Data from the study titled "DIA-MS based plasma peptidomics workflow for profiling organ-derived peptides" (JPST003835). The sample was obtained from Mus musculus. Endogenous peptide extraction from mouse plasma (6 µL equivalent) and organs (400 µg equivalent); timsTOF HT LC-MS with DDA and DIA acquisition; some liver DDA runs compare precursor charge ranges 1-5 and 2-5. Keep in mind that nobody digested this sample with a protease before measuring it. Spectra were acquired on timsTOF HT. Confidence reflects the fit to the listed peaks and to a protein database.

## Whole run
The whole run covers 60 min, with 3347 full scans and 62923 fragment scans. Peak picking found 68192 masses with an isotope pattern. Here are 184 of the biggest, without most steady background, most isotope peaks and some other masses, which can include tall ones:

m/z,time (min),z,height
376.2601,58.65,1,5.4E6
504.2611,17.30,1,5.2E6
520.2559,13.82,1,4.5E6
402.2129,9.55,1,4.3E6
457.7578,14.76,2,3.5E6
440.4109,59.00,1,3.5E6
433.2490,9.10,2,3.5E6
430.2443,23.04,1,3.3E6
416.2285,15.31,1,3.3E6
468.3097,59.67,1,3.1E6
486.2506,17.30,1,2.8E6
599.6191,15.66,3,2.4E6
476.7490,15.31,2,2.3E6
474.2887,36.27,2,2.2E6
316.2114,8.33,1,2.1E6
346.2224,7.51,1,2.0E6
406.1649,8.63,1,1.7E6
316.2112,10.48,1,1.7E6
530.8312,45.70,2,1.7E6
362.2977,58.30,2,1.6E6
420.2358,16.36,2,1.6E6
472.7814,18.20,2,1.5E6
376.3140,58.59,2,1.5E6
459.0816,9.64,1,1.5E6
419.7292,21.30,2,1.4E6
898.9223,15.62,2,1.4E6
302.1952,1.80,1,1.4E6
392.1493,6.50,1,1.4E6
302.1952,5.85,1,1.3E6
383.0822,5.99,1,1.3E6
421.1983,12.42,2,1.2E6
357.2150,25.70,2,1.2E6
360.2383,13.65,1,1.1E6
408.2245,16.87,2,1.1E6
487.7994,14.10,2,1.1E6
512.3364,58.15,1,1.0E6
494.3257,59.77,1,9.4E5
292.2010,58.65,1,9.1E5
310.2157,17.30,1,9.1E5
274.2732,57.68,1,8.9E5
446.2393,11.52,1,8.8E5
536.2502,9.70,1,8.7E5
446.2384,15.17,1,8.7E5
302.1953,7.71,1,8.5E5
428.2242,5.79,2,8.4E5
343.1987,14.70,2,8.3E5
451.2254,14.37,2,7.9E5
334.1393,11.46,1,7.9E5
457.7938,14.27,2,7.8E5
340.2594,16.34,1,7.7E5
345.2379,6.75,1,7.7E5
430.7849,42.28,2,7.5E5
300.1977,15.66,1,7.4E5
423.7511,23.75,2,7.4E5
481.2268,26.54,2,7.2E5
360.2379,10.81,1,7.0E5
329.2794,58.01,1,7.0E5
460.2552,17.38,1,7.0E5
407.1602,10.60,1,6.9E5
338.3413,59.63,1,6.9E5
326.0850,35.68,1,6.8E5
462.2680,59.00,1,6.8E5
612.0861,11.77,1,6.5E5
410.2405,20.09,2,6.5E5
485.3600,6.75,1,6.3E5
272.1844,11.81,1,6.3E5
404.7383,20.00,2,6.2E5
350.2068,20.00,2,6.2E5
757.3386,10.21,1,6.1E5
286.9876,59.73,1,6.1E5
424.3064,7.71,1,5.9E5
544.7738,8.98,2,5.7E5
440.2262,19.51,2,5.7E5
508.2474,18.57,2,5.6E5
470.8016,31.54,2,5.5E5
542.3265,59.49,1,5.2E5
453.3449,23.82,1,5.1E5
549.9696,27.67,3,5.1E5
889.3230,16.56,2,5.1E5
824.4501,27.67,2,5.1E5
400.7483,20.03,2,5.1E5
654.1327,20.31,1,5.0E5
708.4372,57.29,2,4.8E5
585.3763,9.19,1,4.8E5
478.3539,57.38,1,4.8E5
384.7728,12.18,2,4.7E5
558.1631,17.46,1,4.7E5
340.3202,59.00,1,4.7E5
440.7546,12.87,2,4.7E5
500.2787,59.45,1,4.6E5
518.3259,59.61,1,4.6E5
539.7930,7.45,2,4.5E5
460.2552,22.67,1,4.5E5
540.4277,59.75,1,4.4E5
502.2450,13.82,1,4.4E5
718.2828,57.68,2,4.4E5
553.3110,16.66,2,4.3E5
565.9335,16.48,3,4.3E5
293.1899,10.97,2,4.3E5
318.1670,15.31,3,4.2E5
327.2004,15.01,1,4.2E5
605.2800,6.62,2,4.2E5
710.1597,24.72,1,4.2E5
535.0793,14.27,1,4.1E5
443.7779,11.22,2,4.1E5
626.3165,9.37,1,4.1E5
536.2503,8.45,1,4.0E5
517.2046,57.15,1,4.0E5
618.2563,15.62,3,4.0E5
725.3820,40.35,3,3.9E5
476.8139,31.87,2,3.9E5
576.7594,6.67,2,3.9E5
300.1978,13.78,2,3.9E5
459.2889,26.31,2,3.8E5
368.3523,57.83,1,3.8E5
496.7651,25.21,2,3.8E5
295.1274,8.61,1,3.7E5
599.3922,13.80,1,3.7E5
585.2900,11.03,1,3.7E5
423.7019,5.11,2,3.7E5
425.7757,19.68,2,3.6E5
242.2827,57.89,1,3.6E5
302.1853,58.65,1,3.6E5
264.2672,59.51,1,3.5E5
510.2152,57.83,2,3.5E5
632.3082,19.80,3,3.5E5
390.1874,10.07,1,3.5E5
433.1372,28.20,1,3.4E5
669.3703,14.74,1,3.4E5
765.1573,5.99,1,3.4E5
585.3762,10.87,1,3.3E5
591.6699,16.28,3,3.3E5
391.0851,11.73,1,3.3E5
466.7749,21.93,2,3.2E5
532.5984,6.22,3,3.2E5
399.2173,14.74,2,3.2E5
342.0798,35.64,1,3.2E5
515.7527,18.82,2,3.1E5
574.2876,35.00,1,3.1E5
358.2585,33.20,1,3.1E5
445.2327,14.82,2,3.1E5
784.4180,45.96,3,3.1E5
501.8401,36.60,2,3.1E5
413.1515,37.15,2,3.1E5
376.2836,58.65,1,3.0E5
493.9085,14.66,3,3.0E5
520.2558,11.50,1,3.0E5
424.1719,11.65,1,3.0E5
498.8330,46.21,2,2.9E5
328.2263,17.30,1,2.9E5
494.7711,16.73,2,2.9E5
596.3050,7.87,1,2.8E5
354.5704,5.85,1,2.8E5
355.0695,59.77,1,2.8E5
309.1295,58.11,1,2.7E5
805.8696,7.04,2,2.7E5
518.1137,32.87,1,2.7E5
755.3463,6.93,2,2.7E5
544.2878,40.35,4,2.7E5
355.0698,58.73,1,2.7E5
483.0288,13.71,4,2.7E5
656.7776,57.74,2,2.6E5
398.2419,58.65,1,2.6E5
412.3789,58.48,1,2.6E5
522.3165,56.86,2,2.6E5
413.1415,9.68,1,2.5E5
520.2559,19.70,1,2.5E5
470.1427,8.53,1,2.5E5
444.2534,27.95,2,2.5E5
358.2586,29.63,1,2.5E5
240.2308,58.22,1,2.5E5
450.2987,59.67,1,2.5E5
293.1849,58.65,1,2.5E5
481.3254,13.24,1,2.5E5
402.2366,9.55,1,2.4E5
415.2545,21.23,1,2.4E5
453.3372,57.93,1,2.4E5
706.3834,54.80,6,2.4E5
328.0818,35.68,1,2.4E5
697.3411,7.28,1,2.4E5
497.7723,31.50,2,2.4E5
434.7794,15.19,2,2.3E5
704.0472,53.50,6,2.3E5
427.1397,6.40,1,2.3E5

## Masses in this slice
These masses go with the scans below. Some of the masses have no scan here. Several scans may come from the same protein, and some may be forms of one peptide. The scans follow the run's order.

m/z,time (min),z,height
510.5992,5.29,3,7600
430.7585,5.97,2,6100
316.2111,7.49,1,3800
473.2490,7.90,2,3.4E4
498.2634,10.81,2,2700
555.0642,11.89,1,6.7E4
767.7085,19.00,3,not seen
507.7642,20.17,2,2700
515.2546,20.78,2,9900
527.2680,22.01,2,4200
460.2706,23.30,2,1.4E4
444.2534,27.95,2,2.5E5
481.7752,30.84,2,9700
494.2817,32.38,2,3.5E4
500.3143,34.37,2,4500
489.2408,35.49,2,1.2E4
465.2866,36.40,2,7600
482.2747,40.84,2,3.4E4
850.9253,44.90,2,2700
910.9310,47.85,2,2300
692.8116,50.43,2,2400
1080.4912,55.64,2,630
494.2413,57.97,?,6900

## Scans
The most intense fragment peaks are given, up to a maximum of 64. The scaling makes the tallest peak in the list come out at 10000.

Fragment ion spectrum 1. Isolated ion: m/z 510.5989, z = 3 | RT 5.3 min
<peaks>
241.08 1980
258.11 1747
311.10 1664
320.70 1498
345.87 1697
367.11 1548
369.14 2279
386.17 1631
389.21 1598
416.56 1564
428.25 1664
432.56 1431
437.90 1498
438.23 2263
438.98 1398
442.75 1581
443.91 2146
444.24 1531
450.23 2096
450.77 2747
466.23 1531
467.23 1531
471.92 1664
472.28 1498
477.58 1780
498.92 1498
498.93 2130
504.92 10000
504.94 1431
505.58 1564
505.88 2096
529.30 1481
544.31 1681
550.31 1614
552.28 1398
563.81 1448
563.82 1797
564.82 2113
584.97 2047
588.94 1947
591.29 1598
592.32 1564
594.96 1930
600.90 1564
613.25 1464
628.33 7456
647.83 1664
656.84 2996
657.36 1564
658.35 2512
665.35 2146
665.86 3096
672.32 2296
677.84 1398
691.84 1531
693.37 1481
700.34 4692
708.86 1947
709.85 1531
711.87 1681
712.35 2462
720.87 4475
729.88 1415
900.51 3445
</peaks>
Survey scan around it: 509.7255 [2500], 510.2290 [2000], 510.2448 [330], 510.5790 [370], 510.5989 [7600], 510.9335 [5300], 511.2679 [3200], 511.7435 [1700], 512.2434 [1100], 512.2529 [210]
Sequence: LGKETKKDPEEGQA (secure)
Source protein: Alpha-1-acid glycoprotein 1 (Orm1, Q60590)
Peak annotations:
708.86	y13²⁺
428.25	b4
529.30	b5 +T
900.51	b8 +KKD
450.77	b8²⁺
563.81	b10²⁺ +PE
628.33	b11²⁺ +E
656.84	b12²⁺ +G
720.87	b13²⁺ +Q
258.11	y3-NH3
386.17	y4-H2O
613.25	y6-NH3
700.34	y13-NH3²⁺
647.83	b12-H2O²⁺
711.87	b13-H2O²⁺
712.35	b13-NH3²⁺
504.92	p-NH3³⁺

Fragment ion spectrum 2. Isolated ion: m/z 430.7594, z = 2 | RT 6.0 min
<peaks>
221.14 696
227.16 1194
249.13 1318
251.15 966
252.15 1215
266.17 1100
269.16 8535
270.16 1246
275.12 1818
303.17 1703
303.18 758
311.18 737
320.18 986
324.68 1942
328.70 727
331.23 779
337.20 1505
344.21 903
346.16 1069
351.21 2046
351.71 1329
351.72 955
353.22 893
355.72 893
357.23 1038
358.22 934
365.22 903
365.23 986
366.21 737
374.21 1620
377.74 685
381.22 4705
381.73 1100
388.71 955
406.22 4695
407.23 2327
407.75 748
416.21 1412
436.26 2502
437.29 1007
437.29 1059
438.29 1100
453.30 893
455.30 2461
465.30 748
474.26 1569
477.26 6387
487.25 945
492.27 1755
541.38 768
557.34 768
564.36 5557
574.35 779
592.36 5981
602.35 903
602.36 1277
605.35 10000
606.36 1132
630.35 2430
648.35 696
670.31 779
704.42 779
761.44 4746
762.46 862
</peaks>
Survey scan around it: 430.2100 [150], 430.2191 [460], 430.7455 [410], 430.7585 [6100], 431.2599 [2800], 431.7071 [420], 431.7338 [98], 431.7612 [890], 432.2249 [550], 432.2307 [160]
Sequence: VGVKAHHL (secure)
Source protein: Interferon-induced helicase C domain-containing protein 1 (Ifih1, Q8R5F7)
Peak annotations:
269.16	y2 +HL
406.22	y3 +H
477.26	y4 +A
605.35	y5 +K
303.18	y5²⁺
704.42	y6 +V
761.44	y7 +G
381.22	y7²⁺
455.30	b5
592.36	b6 +H
365.22	b7²⁺ +H
251.15	y2-H2O
437.29	b5-H2O
574.35	b6-H2O
564.36	a6
337.20	int. KAH
346.16	int. AHH
436.26	int. VKAH
474.26	int. KAHH

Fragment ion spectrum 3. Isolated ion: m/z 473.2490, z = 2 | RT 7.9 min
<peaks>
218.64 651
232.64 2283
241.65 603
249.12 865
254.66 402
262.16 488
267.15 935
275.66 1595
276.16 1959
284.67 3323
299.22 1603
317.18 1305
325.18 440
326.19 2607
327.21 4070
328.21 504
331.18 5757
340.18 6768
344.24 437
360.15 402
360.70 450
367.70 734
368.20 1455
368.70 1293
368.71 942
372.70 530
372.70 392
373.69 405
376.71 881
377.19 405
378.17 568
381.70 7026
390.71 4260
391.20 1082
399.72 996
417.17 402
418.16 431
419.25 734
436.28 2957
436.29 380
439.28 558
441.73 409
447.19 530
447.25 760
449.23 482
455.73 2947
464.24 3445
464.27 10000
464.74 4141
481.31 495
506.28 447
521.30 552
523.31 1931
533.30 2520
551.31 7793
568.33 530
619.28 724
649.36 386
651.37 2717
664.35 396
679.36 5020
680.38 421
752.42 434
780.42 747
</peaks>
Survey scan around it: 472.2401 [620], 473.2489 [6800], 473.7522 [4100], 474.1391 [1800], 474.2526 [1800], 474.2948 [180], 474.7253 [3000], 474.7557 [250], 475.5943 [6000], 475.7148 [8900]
Sequence: RGLHSQTF (probable)
Source protein: Ribosomal biogenesis protein LAS1L (Las1l, A2BE28)
Peak annotations:
619.28	y5
327.21	b3 +RGL
464.27	b4 +H
232.64	b4²⁺
551.31	b5 +S
276.16	b5²⁺
679.36	b6 +Q
340.18	b6²⁺
780.42	b7 +T
390.71	b7²⁺
249.12	y2-H2O
378.17	y3-NH3
447.25	b4-NH3
533.30	b5-H2O
267.15	b5-H2O²⁺
331.18	b6-H2O²⁺
381.70	b7-H2O²⁺
299.22	a3
436.28	a4
523.31	a5
651.37	a6
464.24	p-H2O²⁺
464.74	p-NH3²⁺

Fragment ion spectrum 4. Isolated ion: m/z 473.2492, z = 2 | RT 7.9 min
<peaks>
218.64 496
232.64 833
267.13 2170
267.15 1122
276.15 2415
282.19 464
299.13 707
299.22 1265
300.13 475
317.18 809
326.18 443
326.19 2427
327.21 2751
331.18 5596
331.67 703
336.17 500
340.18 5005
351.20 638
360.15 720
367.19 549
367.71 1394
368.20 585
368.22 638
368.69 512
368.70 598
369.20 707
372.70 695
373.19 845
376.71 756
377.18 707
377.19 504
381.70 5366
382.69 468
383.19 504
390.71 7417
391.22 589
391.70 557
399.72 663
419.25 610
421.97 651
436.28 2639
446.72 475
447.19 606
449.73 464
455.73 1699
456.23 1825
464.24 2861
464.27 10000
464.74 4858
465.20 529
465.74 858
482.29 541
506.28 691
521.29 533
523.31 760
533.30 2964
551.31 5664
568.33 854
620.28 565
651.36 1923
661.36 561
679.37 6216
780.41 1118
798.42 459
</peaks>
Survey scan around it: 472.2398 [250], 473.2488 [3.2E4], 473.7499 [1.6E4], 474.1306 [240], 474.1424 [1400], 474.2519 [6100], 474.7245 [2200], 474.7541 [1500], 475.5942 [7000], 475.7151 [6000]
The same precursor as scan 3 and at about the same time. Recurring here: that scan's b4, b4²⁺, b5, b5²⁺, b6, b6²⁺, b7 and b7²⁺.
Sequence: RGLHSQTF (probable)
Source protein: Ribosomal biogenesis protein LAS1L (Las1l, A2BE28)
Peak annotations:
267.13	y2 +TF
327.21	b3 +RGL
464.27	b4 +H
232.64	b4²⁺
551.31	b5 +S
276.15	b5²⁺
679.37	b6 +Q
340.18	b6²⁺
780.41	b7 +T
390.71	b7²⁺
377.18	y3-H2O
465.20	y4-NH3
533.30	b5-H2O
267.15	b5-H2O²⁺
661.36	b6-H2O
331.18	b6-H2O²⁺
331.67	b6-NH3²⁺
381.70	b7-H2O²⁺
299.22	a3
436.28	a4
651.36	a6
464.24	p-H2O²⁺
464.74	p-NH3²⁺

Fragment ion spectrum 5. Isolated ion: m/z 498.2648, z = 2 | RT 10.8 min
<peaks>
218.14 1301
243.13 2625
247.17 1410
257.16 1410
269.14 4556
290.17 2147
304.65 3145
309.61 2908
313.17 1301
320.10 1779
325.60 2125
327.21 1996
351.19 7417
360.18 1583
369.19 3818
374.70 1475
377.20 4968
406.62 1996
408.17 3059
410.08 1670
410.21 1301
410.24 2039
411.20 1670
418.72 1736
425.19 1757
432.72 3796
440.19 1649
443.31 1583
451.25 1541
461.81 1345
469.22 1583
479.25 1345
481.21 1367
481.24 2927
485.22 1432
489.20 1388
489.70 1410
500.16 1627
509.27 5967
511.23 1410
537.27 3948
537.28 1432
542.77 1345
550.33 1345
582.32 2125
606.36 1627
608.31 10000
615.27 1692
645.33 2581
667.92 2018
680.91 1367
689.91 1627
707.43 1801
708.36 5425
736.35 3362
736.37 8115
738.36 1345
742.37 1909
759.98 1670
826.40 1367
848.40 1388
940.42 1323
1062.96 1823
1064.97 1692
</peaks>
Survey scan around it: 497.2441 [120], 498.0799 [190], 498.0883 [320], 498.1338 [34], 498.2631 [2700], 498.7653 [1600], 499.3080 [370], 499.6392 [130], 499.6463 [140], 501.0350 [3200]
Sequence: RGHWAQQL (probable)
Source protein: MKIAA4127 protein (Bltp3a, Q570Z6)
Peak annotations:
645.33	y5
351.19	b3 +RGH
537.27	b4 +W
269.14	b4²⁺
608.31	b5 +A
304.65	b5²⁺
736.37	b6 +Q
432.72	b7²⁺ +Q
243.13	y2-NH3
509.27	a4
708.36	a6

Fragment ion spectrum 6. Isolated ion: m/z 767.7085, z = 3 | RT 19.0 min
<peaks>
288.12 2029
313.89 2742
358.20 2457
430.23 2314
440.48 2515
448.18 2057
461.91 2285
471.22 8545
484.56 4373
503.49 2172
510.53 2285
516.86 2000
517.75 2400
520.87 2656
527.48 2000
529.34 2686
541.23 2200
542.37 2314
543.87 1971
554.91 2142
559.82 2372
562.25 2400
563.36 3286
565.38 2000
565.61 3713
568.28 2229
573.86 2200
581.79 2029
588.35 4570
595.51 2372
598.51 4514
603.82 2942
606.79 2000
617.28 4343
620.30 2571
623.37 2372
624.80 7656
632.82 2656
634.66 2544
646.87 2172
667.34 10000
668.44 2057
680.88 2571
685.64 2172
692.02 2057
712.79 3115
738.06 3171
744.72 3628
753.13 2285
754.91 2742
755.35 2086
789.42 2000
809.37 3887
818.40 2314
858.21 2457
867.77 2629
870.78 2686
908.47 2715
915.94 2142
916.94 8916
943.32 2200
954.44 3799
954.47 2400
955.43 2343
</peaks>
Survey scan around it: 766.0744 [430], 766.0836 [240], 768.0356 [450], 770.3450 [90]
Sequence: INDQPVTEGVSEQDGGSTLQRA (probable)
Source protein: Hemicentin-2 (Hmcn2, A2AJ76)
Peak annotations:
588.35	y5
789.42	y8 +GGS
624.80	y12²⁺
915.94	y18²⁺
471.22	b4
568.28	b5 +P
667.34	b6 +V
954.44	b9 +TEG
358.20	y7-NH3²⁺
809.37	y16-NH3²⁺
288.12	int. TEG

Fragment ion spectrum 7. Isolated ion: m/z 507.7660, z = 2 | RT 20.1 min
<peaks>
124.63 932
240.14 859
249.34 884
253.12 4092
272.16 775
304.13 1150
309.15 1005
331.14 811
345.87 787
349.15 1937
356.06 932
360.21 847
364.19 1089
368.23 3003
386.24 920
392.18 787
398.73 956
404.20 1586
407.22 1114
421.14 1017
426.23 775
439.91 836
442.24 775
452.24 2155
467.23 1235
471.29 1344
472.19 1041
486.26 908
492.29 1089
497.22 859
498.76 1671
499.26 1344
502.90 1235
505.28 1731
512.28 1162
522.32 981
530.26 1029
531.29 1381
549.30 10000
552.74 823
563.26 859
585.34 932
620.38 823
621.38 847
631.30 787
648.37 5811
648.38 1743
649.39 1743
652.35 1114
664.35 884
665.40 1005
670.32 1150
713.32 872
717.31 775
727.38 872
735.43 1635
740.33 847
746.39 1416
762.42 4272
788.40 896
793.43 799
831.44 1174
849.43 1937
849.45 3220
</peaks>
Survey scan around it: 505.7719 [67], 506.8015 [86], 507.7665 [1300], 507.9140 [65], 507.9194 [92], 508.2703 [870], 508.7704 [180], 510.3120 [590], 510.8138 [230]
Sequence: KGVTYVNSF (secure)
Source protein: Thioredoxin reductase 3 (Txnrd3, Q99MD6)
Peak annotations:
253.12	y2 +SF
386.24	b4
549.30	b5 +Y
648.37	b6 +V
762.42	b7 +N
849.45	b8 +S
349.15	y3-H2O
713.32	y6-NH3
368.23	b4-H2O
531.29	b5-H2O
831.44	b8-H2O
620.38	a6
498.76	p-H2O²⁺
499.26	p-NH3²⁺
364.19	int. VTY

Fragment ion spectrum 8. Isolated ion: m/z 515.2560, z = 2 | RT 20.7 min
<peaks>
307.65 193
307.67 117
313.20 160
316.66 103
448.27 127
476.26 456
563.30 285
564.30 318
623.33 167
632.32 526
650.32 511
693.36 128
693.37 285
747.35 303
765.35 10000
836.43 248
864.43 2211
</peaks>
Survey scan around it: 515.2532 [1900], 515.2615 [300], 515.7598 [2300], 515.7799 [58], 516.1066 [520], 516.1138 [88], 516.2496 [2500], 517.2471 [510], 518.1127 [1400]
Sequence: RGVYSSDVF (secure)
Source protein: Ceruloplasmin (Cp, Q61147)
Peak annotations:
313.20	b3 +RGV
476.26	b4 +Y
563.30	b5 +S
650.32	b6 +S
765.35	b7 +D
864.43	b8 +V
632.32	b6-H2O
316.66	b6-H2O²⁺
747.35	b7-H2O
448.27	a4
836.43	a8

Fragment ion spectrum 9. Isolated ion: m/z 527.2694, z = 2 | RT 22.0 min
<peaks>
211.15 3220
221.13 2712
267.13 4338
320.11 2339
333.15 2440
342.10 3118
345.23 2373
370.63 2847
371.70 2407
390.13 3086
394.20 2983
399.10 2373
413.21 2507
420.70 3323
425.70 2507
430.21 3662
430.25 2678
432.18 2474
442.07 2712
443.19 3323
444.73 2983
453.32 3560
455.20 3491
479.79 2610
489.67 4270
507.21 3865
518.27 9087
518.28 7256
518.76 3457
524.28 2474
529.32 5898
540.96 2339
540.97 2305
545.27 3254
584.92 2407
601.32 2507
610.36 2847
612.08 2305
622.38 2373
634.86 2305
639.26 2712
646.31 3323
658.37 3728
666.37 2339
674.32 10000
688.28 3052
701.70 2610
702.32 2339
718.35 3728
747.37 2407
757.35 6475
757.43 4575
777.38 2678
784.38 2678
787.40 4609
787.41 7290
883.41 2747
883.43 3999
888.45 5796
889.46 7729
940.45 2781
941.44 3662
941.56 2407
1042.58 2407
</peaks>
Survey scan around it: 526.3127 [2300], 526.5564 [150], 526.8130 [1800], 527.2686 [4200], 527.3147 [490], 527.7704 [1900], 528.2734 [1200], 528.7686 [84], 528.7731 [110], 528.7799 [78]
Sequence: IGKVMEETF (secure)
Source protein: Arginase-1 (Arg1, Q61176)
Peak annotations:
267.13	y2 +TF
883.43	y7
940.45	y8 +G
529.32	b5
658.37	b6 +E
787.40	b7 +E
394.20	b7²⁺
888.45	b8 +T
444.73	b8²⁺
507.21	y4-H2O
518.27	p-H2O²⁺
518.76	p-NH3²⁺
390.13	int. MEE

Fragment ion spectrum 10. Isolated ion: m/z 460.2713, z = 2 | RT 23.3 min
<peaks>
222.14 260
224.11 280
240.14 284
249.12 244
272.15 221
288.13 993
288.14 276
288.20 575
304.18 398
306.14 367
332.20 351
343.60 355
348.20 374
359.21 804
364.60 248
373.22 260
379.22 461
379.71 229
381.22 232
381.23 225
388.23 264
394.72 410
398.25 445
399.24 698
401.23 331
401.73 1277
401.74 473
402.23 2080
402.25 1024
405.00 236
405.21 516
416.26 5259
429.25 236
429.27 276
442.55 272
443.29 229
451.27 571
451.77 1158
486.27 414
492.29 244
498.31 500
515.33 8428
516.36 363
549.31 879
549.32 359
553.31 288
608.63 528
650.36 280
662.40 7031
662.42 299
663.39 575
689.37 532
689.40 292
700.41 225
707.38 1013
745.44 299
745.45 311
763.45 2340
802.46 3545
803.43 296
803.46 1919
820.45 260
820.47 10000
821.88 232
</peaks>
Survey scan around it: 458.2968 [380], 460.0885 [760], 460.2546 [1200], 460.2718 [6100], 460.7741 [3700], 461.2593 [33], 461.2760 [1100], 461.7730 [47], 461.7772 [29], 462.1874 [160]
Sequence: VGTFVQRL (secure)
Source protein: Enoyl-CoA hydratase domain-containing protein 2, mitochondrial (Echdc2, Q3TLP5)
Peak annotations:
288.20	y2 +RL
416.26	y3 +Q
515.33	y4 +V
662.40	y5 +F
763.45	y6 +T
820.47	y7 +G
405.21	b4
394.72	b7²⁺ +VQR
398.25	y3-H2O
399.24	y3-NH3
498.31	y4-NH3
745.44	y6-H2O
373.22	y6-H2O²⁺
802.46	y7-H2O
803.43	y7-NH3
401.73	y7-H2O²⁺
240.14	b3-H2O
486.27	b5-H2O
451.27	p-H2O²⁺
249.12	int. TF

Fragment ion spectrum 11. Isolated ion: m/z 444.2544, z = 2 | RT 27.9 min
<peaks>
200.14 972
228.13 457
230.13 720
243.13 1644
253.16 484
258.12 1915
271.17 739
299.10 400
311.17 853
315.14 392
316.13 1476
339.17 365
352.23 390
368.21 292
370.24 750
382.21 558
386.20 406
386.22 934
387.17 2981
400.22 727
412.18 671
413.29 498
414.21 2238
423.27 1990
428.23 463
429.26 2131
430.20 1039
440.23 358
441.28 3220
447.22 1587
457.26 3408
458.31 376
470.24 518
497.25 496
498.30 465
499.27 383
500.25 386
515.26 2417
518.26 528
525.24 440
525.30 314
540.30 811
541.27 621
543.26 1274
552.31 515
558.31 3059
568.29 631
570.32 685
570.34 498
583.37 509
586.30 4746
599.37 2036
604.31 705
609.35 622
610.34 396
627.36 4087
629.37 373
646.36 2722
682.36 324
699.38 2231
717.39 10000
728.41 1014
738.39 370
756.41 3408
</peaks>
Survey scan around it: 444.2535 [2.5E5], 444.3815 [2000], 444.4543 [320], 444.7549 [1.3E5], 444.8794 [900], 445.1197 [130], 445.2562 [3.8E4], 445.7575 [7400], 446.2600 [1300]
Sequence: GIAKAWEL (secure)
Source protein: Glutathione synthetase (Gss, P51855)
Peak annotations:
447.22	y3 +WEL
518.26	y4 +A
646.36	y5 +K
717.39	y6 +A
370.24	b4
441.28	b5 +A
627.36	b6 +W
756.41	b7 +E
243.13	y2-H2O
500.25	y4-H2O
699.38	y6-H2O
352.23	b4-H2O
423.27	b5-H2O
609.35	b6-H2O
610.34	b6-NH3
738.39	b7-H2O
413.29	a5
599.37	a6
728.41	a7
200.14	int. AK
230.13	int. AW-CO
258.12	int. AW
271.17	int. AKA
316.13	int. WE
386.22	int. KAW
387.17	int. AWE
457.26	int. AKAW
515.26	int. KAWE

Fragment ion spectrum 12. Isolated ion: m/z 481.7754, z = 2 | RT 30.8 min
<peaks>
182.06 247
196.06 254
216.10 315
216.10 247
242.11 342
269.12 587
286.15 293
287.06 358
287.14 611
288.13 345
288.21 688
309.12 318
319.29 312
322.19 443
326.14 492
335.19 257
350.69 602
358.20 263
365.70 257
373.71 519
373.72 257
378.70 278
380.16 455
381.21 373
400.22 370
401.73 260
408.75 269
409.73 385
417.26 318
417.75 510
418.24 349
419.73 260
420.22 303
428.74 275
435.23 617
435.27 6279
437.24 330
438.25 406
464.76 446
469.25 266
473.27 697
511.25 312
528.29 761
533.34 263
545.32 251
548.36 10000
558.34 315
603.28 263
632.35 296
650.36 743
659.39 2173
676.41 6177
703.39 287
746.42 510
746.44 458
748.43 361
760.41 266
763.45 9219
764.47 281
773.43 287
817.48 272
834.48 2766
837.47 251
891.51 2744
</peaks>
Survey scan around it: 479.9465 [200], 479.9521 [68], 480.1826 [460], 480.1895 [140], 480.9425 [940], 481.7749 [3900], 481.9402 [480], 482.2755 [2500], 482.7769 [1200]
Sequence: AGASQLFRI (secure)
Source protein: Mitochondrial pyruvate carrier 2 (Mpc2, Q9D023)
Peak annotations:
288.21	y2 +RI
435.27	y3 +F
548.36	y4 +L
676.41	y5 +Q
763.45	y6 +S
834.48	y7 +A
417.75	y7²⁺
891.51	y8 +G
287.14	b4
417.26	y3-H2O
659.39	y5-NH3
746.42	y6-NH3
373.71	y6-NH3²⁺
216.10	int. SQ
400.22	int. ASQL
545.32	int. QLFR

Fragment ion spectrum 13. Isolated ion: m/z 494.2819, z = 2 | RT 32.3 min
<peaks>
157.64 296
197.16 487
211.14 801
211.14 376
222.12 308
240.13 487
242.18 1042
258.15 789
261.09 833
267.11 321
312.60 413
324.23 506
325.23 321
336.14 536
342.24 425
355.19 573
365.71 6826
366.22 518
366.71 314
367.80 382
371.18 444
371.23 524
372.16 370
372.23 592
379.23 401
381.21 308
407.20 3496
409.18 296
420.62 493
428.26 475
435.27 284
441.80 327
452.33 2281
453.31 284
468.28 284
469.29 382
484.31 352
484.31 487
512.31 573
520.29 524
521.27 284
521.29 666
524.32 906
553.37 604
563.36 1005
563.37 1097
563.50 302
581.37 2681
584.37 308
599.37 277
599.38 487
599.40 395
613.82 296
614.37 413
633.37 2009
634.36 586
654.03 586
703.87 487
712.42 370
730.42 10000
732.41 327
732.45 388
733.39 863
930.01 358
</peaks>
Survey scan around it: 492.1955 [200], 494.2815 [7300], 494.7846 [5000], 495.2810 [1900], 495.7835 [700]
Sequence: SGLPLIKEM (secure)
Source protein: Cytochrome P450 2J5 (Cyp2j5, O54749)
Peak annotations:
407.20	y3 +KEM
520.29	y4 +I
633.37	y5 +L
730.42	y6 +P
365.71	y6²⁺
258.15	b3 +SGL
355.19	b4 +P
468.28	b5 +L
581.37	b6 +I
261.09	y2-H2O
240.13	b3-H2O
563.36	b6-H2O
553.37	a6
211.14	int. LP
371.23	int. IKE
452.33	int. PLIK
484.31	int. LIKE

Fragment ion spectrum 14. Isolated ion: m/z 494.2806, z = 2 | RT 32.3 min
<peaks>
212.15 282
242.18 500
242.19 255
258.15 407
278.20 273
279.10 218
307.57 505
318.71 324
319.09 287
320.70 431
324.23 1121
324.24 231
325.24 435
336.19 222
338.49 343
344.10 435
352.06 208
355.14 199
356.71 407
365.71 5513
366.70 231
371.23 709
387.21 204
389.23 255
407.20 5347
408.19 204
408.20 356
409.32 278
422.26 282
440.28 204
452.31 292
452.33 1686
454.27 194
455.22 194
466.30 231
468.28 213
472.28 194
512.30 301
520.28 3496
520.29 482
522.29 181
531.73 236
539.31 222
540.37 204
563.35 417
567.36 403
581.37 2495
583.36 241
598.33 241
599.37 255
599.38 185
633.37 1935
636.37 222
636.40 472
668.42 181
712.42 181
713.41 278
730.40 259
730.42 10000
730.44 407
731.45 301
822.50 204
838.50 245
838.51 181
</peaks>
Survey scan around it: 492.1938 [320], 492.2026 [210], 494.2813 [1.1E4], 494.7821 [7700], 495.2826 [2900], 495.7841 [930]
The same precursor as scan 13 and at about the same time. Recurring here: that scan's b3, b5, b6, y3, y4, y5, y6 and y6²⁺.
Sequence: SGLPLIKEM (secure)
Source protein: Cytochrome P450 2J5 (Cyp2j5, O54749)
Peak annotations:
279.10	y2 +EM
407.20	y3 +K
520.28	y4 +I
633.37	y5 +L
730.42	y6 +P
365.71	y6²⁺
422.26	y7²⁺ +L
258.15	b3 +SGL
468.28	b5 +PL
581.37	b6 +I
838.50	b8 +KE
356.71	y6-H2O²⁺
563.35	b6-H2O
440.28	a5
324.23	int. LPL
371.23	int. IKE
452.33	int. PLIK

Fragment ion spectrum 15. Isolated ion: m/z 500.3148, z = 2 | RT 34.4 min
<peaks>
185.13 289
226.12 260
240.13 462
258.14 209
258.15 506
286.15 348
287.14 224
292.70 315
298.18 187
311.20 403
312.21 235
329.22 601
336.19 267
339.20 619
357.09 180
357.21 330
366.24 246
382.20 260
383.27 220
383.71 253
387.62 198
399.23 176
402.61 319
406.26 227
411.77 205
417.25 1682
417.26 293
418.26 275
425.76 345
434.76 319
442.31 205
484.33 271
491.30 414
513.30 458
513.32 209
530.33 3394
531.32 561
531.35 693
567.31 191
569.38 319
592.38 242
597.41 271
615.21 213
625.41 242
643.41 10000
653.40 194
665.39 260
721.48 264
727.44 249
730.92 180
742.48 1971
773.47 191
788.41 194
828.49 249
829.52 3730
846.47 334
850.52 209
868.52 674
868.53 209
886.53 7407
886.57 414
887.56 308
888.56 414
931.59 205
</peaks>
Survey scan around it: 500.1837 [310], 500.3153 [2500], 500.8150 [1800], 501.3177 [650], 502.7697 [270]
Sequence: IGSVLLREL (secure)
Source protein: AP-3 complex subunit beta-1 (Ap3b1, Q9Z1T1)
Peak annotations:
417.25	y3 +REL
530.33	y4 +L
643.41	y5 +L
742.48	y6 +V
829.52	y7 +S
886.53	y8 +G
258.14	b3 +IGS
357.21	b4 +V
868.52	b8
434.76	b8²⁺
399.23	y3-H2O
513.30	y4-NH3
625.41	y5-H2O
406.26	y7-H2O²⁺
240.13	b3-H2O
339.20	b4-H2O
721.48	b7-H2O
850.52	b8-H2O
425.76	b8-H2O²⁺
329.22	a4
491.30	p-H2O²⁺
383.27	int. LLR

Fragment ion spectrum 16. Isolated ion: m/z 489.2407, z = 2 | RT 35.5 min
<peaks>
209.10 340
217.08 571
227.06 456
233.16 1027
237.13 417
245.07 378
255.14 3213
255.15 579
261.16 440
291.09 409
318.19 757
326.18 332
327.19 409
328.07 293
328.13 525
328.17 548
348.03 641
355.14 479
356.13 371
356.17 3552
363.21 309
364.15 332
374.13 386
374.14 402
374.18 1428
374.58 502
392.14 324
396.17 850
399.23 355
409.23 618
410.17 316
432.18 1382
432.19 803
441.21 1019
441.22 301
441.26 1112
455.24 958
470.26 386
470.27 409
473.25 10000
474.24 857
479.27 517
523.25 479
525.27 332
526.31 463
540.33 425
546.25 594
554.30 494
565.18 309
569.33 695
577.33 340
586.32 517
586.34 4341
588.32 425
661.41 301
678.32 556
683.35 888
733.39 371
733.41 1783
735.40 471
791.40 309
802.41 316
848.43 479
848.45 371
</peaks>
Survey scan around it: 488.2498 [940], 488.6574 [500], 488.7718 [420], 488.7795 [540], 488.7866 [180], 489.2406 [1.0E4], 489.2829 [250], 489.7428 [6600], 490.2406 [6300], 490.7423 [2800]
Sequence: EDFIFAHV (secure)
Source protein: PDZ domain-containing protein GIPC1 (Gipc1, Q9Z0G0) (or a close relative)
Peak annotations:
255.14	y2 +HV
326.18	y3 +A
473.25	y4 +F
237.13	y4²⁺
586.34	y5 +I
733.41	y6 +F
848.43	y7 +D
245.07	b2 +ED
392.14	b3 +F
455.24	y4-H2O
227.06	b2-H2O
374.13	b3-H2O
364.15	a3
209.10	int. AH
356.17	int. FAH
523.25	int. DFIF

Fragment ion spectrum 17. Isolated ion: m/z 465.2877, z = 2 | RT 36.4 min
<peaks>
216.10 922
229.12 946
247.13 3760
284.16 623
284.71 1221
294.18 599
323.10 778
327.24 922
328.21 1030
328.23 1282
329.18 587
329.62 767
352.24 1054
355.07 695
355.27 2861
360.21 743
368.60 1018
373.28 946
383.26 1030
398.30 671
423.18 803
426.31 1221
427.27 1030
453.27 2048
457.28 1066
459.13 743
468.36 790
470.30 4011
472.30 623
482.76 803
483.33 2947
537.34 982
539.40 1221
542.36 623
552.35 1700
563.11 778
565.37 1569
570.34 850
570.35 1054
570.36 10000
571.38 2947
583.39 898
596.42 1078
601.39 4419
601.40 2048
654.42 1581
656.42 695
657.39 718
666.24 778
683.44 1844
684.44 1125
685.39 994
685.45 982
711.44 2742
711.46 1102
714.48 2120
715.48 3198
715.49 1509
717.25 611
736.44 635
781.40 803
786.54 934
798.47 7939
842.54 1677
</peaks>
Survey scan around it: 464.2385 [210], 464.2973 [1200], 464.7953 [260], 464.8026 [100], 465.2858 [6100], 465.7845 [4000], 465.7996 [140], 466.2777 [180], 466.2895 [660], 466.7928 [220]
Sequence: SGAIKILDL (secure)
Source protein: WD repeat-containing protein 53 (Wdr53, Q9DB94)
Peak annotations:
247.13	y2 +DL
360.21	y3 +L
601.39	y5 +KI
714.48	y6 +I
842.54	y8 +GA
216.10	b3 +SGA
329.18	b4 +I
457.28	b5 +K
570.36	b6 +I
683.44	b7 +L
798.47	b8 +D
229.12	y2-H2O
583.39	y5-H2O
552.35	b6-H2O
355.27	int. IKI
470.30	int. KILD

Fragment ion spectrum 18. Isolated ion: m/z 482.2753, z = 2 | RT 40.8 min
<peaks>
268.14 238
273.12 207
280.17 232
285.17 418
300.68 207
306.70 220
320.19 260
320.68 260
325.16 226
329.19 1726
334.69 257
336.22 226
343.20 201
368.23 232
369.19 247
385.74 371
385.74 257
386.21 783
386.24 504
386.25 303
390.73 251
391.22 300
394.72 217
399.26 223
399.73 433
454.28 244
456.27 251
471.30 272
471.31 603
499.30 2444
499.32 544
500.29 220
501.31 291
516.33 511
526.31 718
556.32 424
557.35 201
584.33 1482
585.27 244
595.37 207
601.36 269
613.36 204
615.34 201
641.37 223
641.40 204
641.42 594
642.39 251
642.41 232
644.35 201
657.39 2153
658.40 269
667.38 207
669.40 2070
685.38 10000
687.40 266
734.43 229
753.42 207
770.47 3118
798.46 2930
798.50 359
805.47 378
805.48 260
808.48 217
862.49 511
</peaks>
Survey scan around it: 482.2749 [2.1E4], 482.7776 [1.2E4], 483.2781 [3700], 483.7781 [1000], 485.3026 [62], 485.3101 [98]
Sequence: TGARIWLF (secure)
Source protein: Transmembrane protein 50A (Tmem50a, Q9CXL1)
Peak annotations:
734.43	y5
805.47	y6 +A
862.49	y7 +G
386.21	b4
499.30	b5 +I
685.38	b6 +W
343.20	b6²⁺
798.46	b7 +L
399.73	b7²⁺
369.19	b4-NH3
667.38	b6-H2O
390.73	b7-H2O²⁺
391.22	b7-NH3²⁺
471.31	a5
657.39	a6
285.17	int. GAR
456.27	int. RIW

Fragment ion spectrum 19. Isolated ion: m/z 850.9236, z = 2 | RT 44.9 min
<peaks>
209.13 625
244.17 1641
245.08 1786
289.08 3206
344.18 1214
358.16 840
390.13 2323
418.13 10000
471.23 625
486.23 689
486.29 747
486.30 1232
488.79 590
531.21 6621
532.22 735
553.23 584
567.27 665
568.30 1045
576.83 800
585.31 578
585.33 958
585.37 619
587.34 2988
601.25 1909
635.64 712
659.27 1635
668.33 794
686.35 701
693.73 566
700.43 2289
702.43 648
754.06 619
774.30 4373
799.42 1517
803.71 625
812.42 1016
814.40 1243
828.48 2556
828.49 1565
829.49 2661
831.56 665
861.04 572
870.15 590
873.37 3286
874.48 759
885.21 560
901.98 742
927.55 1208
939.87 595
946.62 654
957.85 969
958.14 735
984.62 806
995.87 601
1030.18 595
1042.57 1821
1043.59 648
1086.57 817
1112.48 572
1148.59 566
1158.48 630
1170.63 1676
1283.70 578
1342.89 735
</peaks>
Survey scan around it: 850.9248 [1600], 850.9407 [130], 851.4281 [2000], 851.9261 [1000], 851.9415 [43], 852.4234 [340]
Sequence: [+42.0106]-MDELQDVQLTEIKP (secure)
Source protein: Protein NDRG3 (Ndrg3, Q9QYF9)
Peak annotations:
244.17	y2 +KP
486.30	y4 +EI
587.34	y5 +T
700.43	y6 +L
828.48	y7 +Q
927.55	y8 +V
1042.57	y9 +D
1170.63	y10 +Q
1283.70	y11 +L
289.08	b2 +[+42.0106]-MD
418.13	b3 +E
531.21	b4 +L
659.27	b5 +Q
774.30	b6 +D
873.37	b7 +V
390.13	a3
245.08	int. DE
344.18	int. LTE
358.16	int. DEL

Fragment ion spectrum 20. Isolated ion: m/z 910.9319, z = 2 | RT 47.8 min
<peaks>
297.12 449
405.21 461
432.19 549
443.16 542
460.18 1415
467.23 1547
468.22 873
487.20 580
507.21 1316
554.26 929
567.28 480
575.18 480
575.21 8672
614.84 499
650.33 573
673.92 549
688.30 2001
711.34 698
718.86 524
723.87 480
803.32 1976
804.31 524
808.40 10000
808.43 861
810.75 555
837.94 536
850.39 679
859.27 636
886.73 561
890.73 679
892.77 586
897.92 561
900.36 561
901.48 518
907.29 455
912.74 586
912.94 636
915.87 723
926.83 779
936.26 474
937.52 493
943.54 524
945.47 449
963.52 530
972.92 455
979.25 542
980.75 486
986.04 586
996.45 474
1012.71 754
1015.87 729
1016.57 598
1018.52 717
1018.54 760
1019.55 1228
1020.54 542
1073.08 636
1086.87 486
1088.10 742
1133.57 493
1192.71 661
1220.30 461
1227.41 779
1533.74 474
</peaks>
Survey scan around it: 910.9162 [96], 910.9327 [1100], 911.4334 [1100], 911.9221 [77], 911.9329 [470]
Sequence: [-17.0265]-QGQYDLDPLPPFPDHV (secure)
Source protein: Microfibrillar-associated protein 2 (Mfap2, P55002)
Peak annotations:
467.23	y4
711.34	y6 +PF
808.40	y7 +P
1018.54	y9 +PL
1133.57	y10 +D
567.28	y10²⁺
297.12	b3 +[-17.0265]-QGQ
460.18	b4 +Y
575.21	b5 +D
688.30	b6 +L
803.32	b7 +D
900.36	b8 +P
443.16	b4-NH3
996.45	b9-NH3
432.19	a4
554.26	int. PPFPD

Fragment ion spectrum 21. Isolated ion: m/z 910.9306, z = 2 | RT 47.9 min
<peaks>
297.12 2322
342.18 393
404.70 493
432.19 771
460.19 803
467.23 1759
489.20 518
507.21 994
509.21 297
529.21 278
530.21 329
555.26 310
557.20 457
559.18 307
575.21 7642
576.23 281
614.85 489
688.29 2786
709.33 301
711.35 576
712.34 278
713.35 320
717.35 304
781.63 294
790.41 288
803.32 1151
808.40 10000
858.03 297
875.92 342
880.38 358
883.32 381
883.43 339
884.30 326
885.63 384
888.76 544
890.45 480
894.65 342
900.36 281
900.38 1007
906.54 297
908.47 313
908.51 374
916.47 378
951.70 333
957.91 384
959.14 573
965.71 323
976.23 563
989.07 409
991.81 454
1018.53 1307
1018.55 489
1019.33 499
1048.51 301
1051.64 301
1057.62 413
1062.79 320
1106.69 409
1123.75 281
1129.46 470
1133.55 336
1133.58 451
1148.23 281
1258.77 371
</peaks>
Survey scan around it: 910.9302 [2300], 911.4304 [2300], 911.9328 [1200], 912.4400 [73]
Same precursor as scan 20 and at about the same time. Recurring here: that scan's b6, b7, b8, y4, y6, y7, y9 and y10.
Sequence: [-17.0265]-QGQYDLDPLPPFPDHV (secure)
Source protein: Microfibrillar-associated protein 2 (Mfap2, P55002)
Peak annotations:
467.23	y4
711.35	y6 +PF
808.40	y7 +P
1018.53	y9 +PL
1133.55	y10 +D
297.12	b3 +[-17.0265]-QGQ
460.19	b4 +Y
575.21	b5 +D
688.29	b6 +L
803.32	b7 +D
900.38	b8 +P
557.20	b5-H2O
432.19	a4
342.18	int. PPF
507.21	int. YDLD

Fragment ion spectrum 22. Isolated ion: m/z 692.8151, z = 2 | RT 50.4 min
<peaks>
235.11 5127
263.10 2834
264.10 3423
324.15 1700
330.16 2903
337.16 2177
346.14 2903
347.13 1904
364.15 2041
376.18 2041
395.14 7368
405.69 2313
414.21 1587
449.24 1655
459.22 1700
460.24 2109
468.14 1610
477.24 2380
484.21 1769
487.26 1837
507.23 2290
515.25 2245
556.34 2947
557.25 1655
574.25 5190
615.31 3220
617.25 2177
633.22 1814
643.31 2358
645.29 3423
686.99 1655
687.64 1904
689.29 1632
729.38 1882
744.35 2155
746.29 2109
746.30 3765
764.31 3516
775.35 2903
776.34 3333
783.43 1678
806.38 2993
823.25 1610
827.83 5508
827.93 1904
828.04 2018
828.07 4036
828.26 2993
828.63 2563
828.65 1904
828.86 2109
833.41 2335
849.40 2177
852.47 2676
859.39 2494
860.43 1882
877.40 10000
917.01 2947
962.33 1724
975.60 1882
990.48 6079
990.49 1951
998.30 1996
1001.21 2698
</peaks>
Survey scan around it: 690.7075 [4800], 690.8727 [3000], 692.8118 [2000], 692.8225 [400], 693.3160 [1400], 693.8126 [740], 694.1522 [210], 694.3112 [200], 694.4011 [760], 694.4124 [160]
Sequence: DFTLDDGLLMMN (probable)
Source protein: Biglycan (Bgn, P28653)
Peak annotations:
264.10	y2 +MN
395.14	y3 +M
263.10	b2 +DF
364.15	b3 +T
477.24	b4 +L
764.31	b7 +DDG
877.40	b8 +L
990.48	b9 +L
775.35	y7-H2O
776.34	y7-NH3
346.14	b3-H2O
459.22	b4-H2O
574.25	b5-H2O
689.29	b6-H2O
746.30	b7-H2O
859.39	b8-H2O
235.11	a2
849.40	a8
330.16	int. TLD

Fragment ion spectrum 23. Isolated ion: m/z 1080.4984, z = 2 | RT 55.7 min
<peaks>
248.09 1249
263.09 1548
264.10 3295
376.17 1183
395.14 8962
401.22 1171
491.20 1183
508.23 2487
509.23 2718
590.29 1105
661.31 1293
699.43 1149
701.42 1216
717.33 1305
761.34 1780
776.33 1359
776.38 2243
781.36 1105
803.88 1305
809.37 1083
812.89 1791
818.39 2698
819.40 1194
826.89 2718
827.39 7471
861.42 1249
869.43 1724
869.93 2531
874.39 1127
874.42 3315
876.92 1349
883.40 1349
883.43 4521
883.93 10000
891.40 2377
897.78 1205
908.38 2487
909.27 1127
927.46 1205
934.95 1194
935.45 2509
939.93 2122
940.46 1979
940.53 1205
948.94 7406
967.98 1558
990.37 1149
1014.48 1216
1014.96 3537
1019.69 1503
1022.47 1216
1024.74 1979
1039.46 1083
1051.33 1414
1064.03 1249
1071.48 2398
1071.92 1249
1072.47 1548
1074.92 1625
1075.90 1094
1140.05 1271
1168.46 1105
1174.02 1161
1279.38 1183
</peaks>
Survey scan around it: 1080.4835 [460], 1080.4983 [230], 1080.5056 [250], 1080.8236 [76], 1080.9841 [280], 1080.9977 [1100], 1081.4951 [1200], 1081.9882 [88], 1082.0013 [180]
Sequence: EQKGFWDFTLDDGLLMMN (probable)
Source protein: Biglycan (Bgn, P28653)
Peak annotations:
264.10	y2 +MN
395.14	y3 +M
508.23	y4 +L
908.38	y8
590.29	b5
776.38	b6 +W
891.40	b7 +D
826.89	b14²⁺
883.43	b15²⁺ +L
948.94	b16²⁺ +M
1014.48	b17²⁺ +M
491.20	y4-NH3
661.31	y6-NH3
776.33	y7-NH3
761.34	b13-H2O²⁺
874.42	b15-H2O²⁺
939.93	b16-H2O²⁺
1071.48	p-H2O²⁺
376.17	int. LMM

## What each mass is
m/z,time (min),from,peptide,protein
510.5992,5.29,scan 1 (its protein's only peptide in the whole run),LGKETKKDPEEGQA,Orm1 (rests on one peptide)
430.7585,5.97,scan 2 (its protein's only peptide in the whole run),VGVKAHHL,Ifih1 (rests on one peptide)
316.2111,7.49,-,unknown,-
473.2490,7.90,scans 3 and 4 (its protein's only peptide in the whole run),RGLHSQTF,Las1l (rests on one peptide)
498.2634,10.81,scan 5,RGHWAQQL,Bltp3a
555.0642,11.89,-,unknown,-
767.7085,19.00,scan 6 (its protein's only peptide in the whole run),INDQPVTEGVSEQDGGSTLQRA,Hmcn2 (rests on one peptide)
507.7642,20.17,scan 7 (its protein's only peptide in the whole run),KGVTYVNSF,Txnrd3 (rests on one peptide)
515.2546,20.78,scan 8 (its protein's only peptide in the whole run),RGVYSSDVF,Cp (rests on one peptide)
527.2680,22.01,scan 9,IGKVMEETF,Arg1
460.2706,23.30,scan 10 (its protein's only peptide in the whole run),VGTFVQRL,Echdc2 (rests on one peptide)
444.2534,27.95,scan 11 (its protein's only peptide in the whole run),GIAKAWEL,Gss (rests on one peptide)
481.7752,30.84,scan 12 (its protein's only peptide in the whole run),AGASQLFRI,Mpc2 (rests on one peptide)
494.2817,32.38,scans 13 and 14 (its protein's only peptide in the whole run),SGLPLIKEM,Cyp2j5 (rests on one peptide)
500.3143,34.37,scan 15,IGSVLLREL,Ap3b1
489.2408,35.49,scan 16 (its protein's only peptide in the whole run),EDFIFAHV,Gipc1 (or a close relative) (rests on one peptide)
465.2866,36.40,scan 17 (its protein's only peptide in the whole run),SGAIKILDL,Wdr53 (rests on one peptide)
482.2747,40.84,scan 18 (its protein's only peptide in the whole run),TGARIWLF,Tmem50a (rests on one peptide)
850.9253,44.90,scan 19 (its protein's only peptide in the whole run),[+42.0106]-MDELQDVQLTEIKP,Ndrg3 (rests on one peptide)
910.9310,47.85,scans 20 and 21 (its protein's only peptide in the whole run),[-17.0265]-QGQYDLDPLPPFPDHV,Mfap2 (rests on one peptide)
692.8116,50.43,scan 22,DFTLDDGLLMMN,Bgn
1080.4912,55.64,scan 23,EQKGFWDFTLDDGLLMMN,Bgn
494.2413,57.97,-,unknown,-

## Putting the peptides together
- Scans 22 and 23: 2 peptides of Biglycan (Bgn, P28653). These scans cover residues 20-37 of its 369 residues.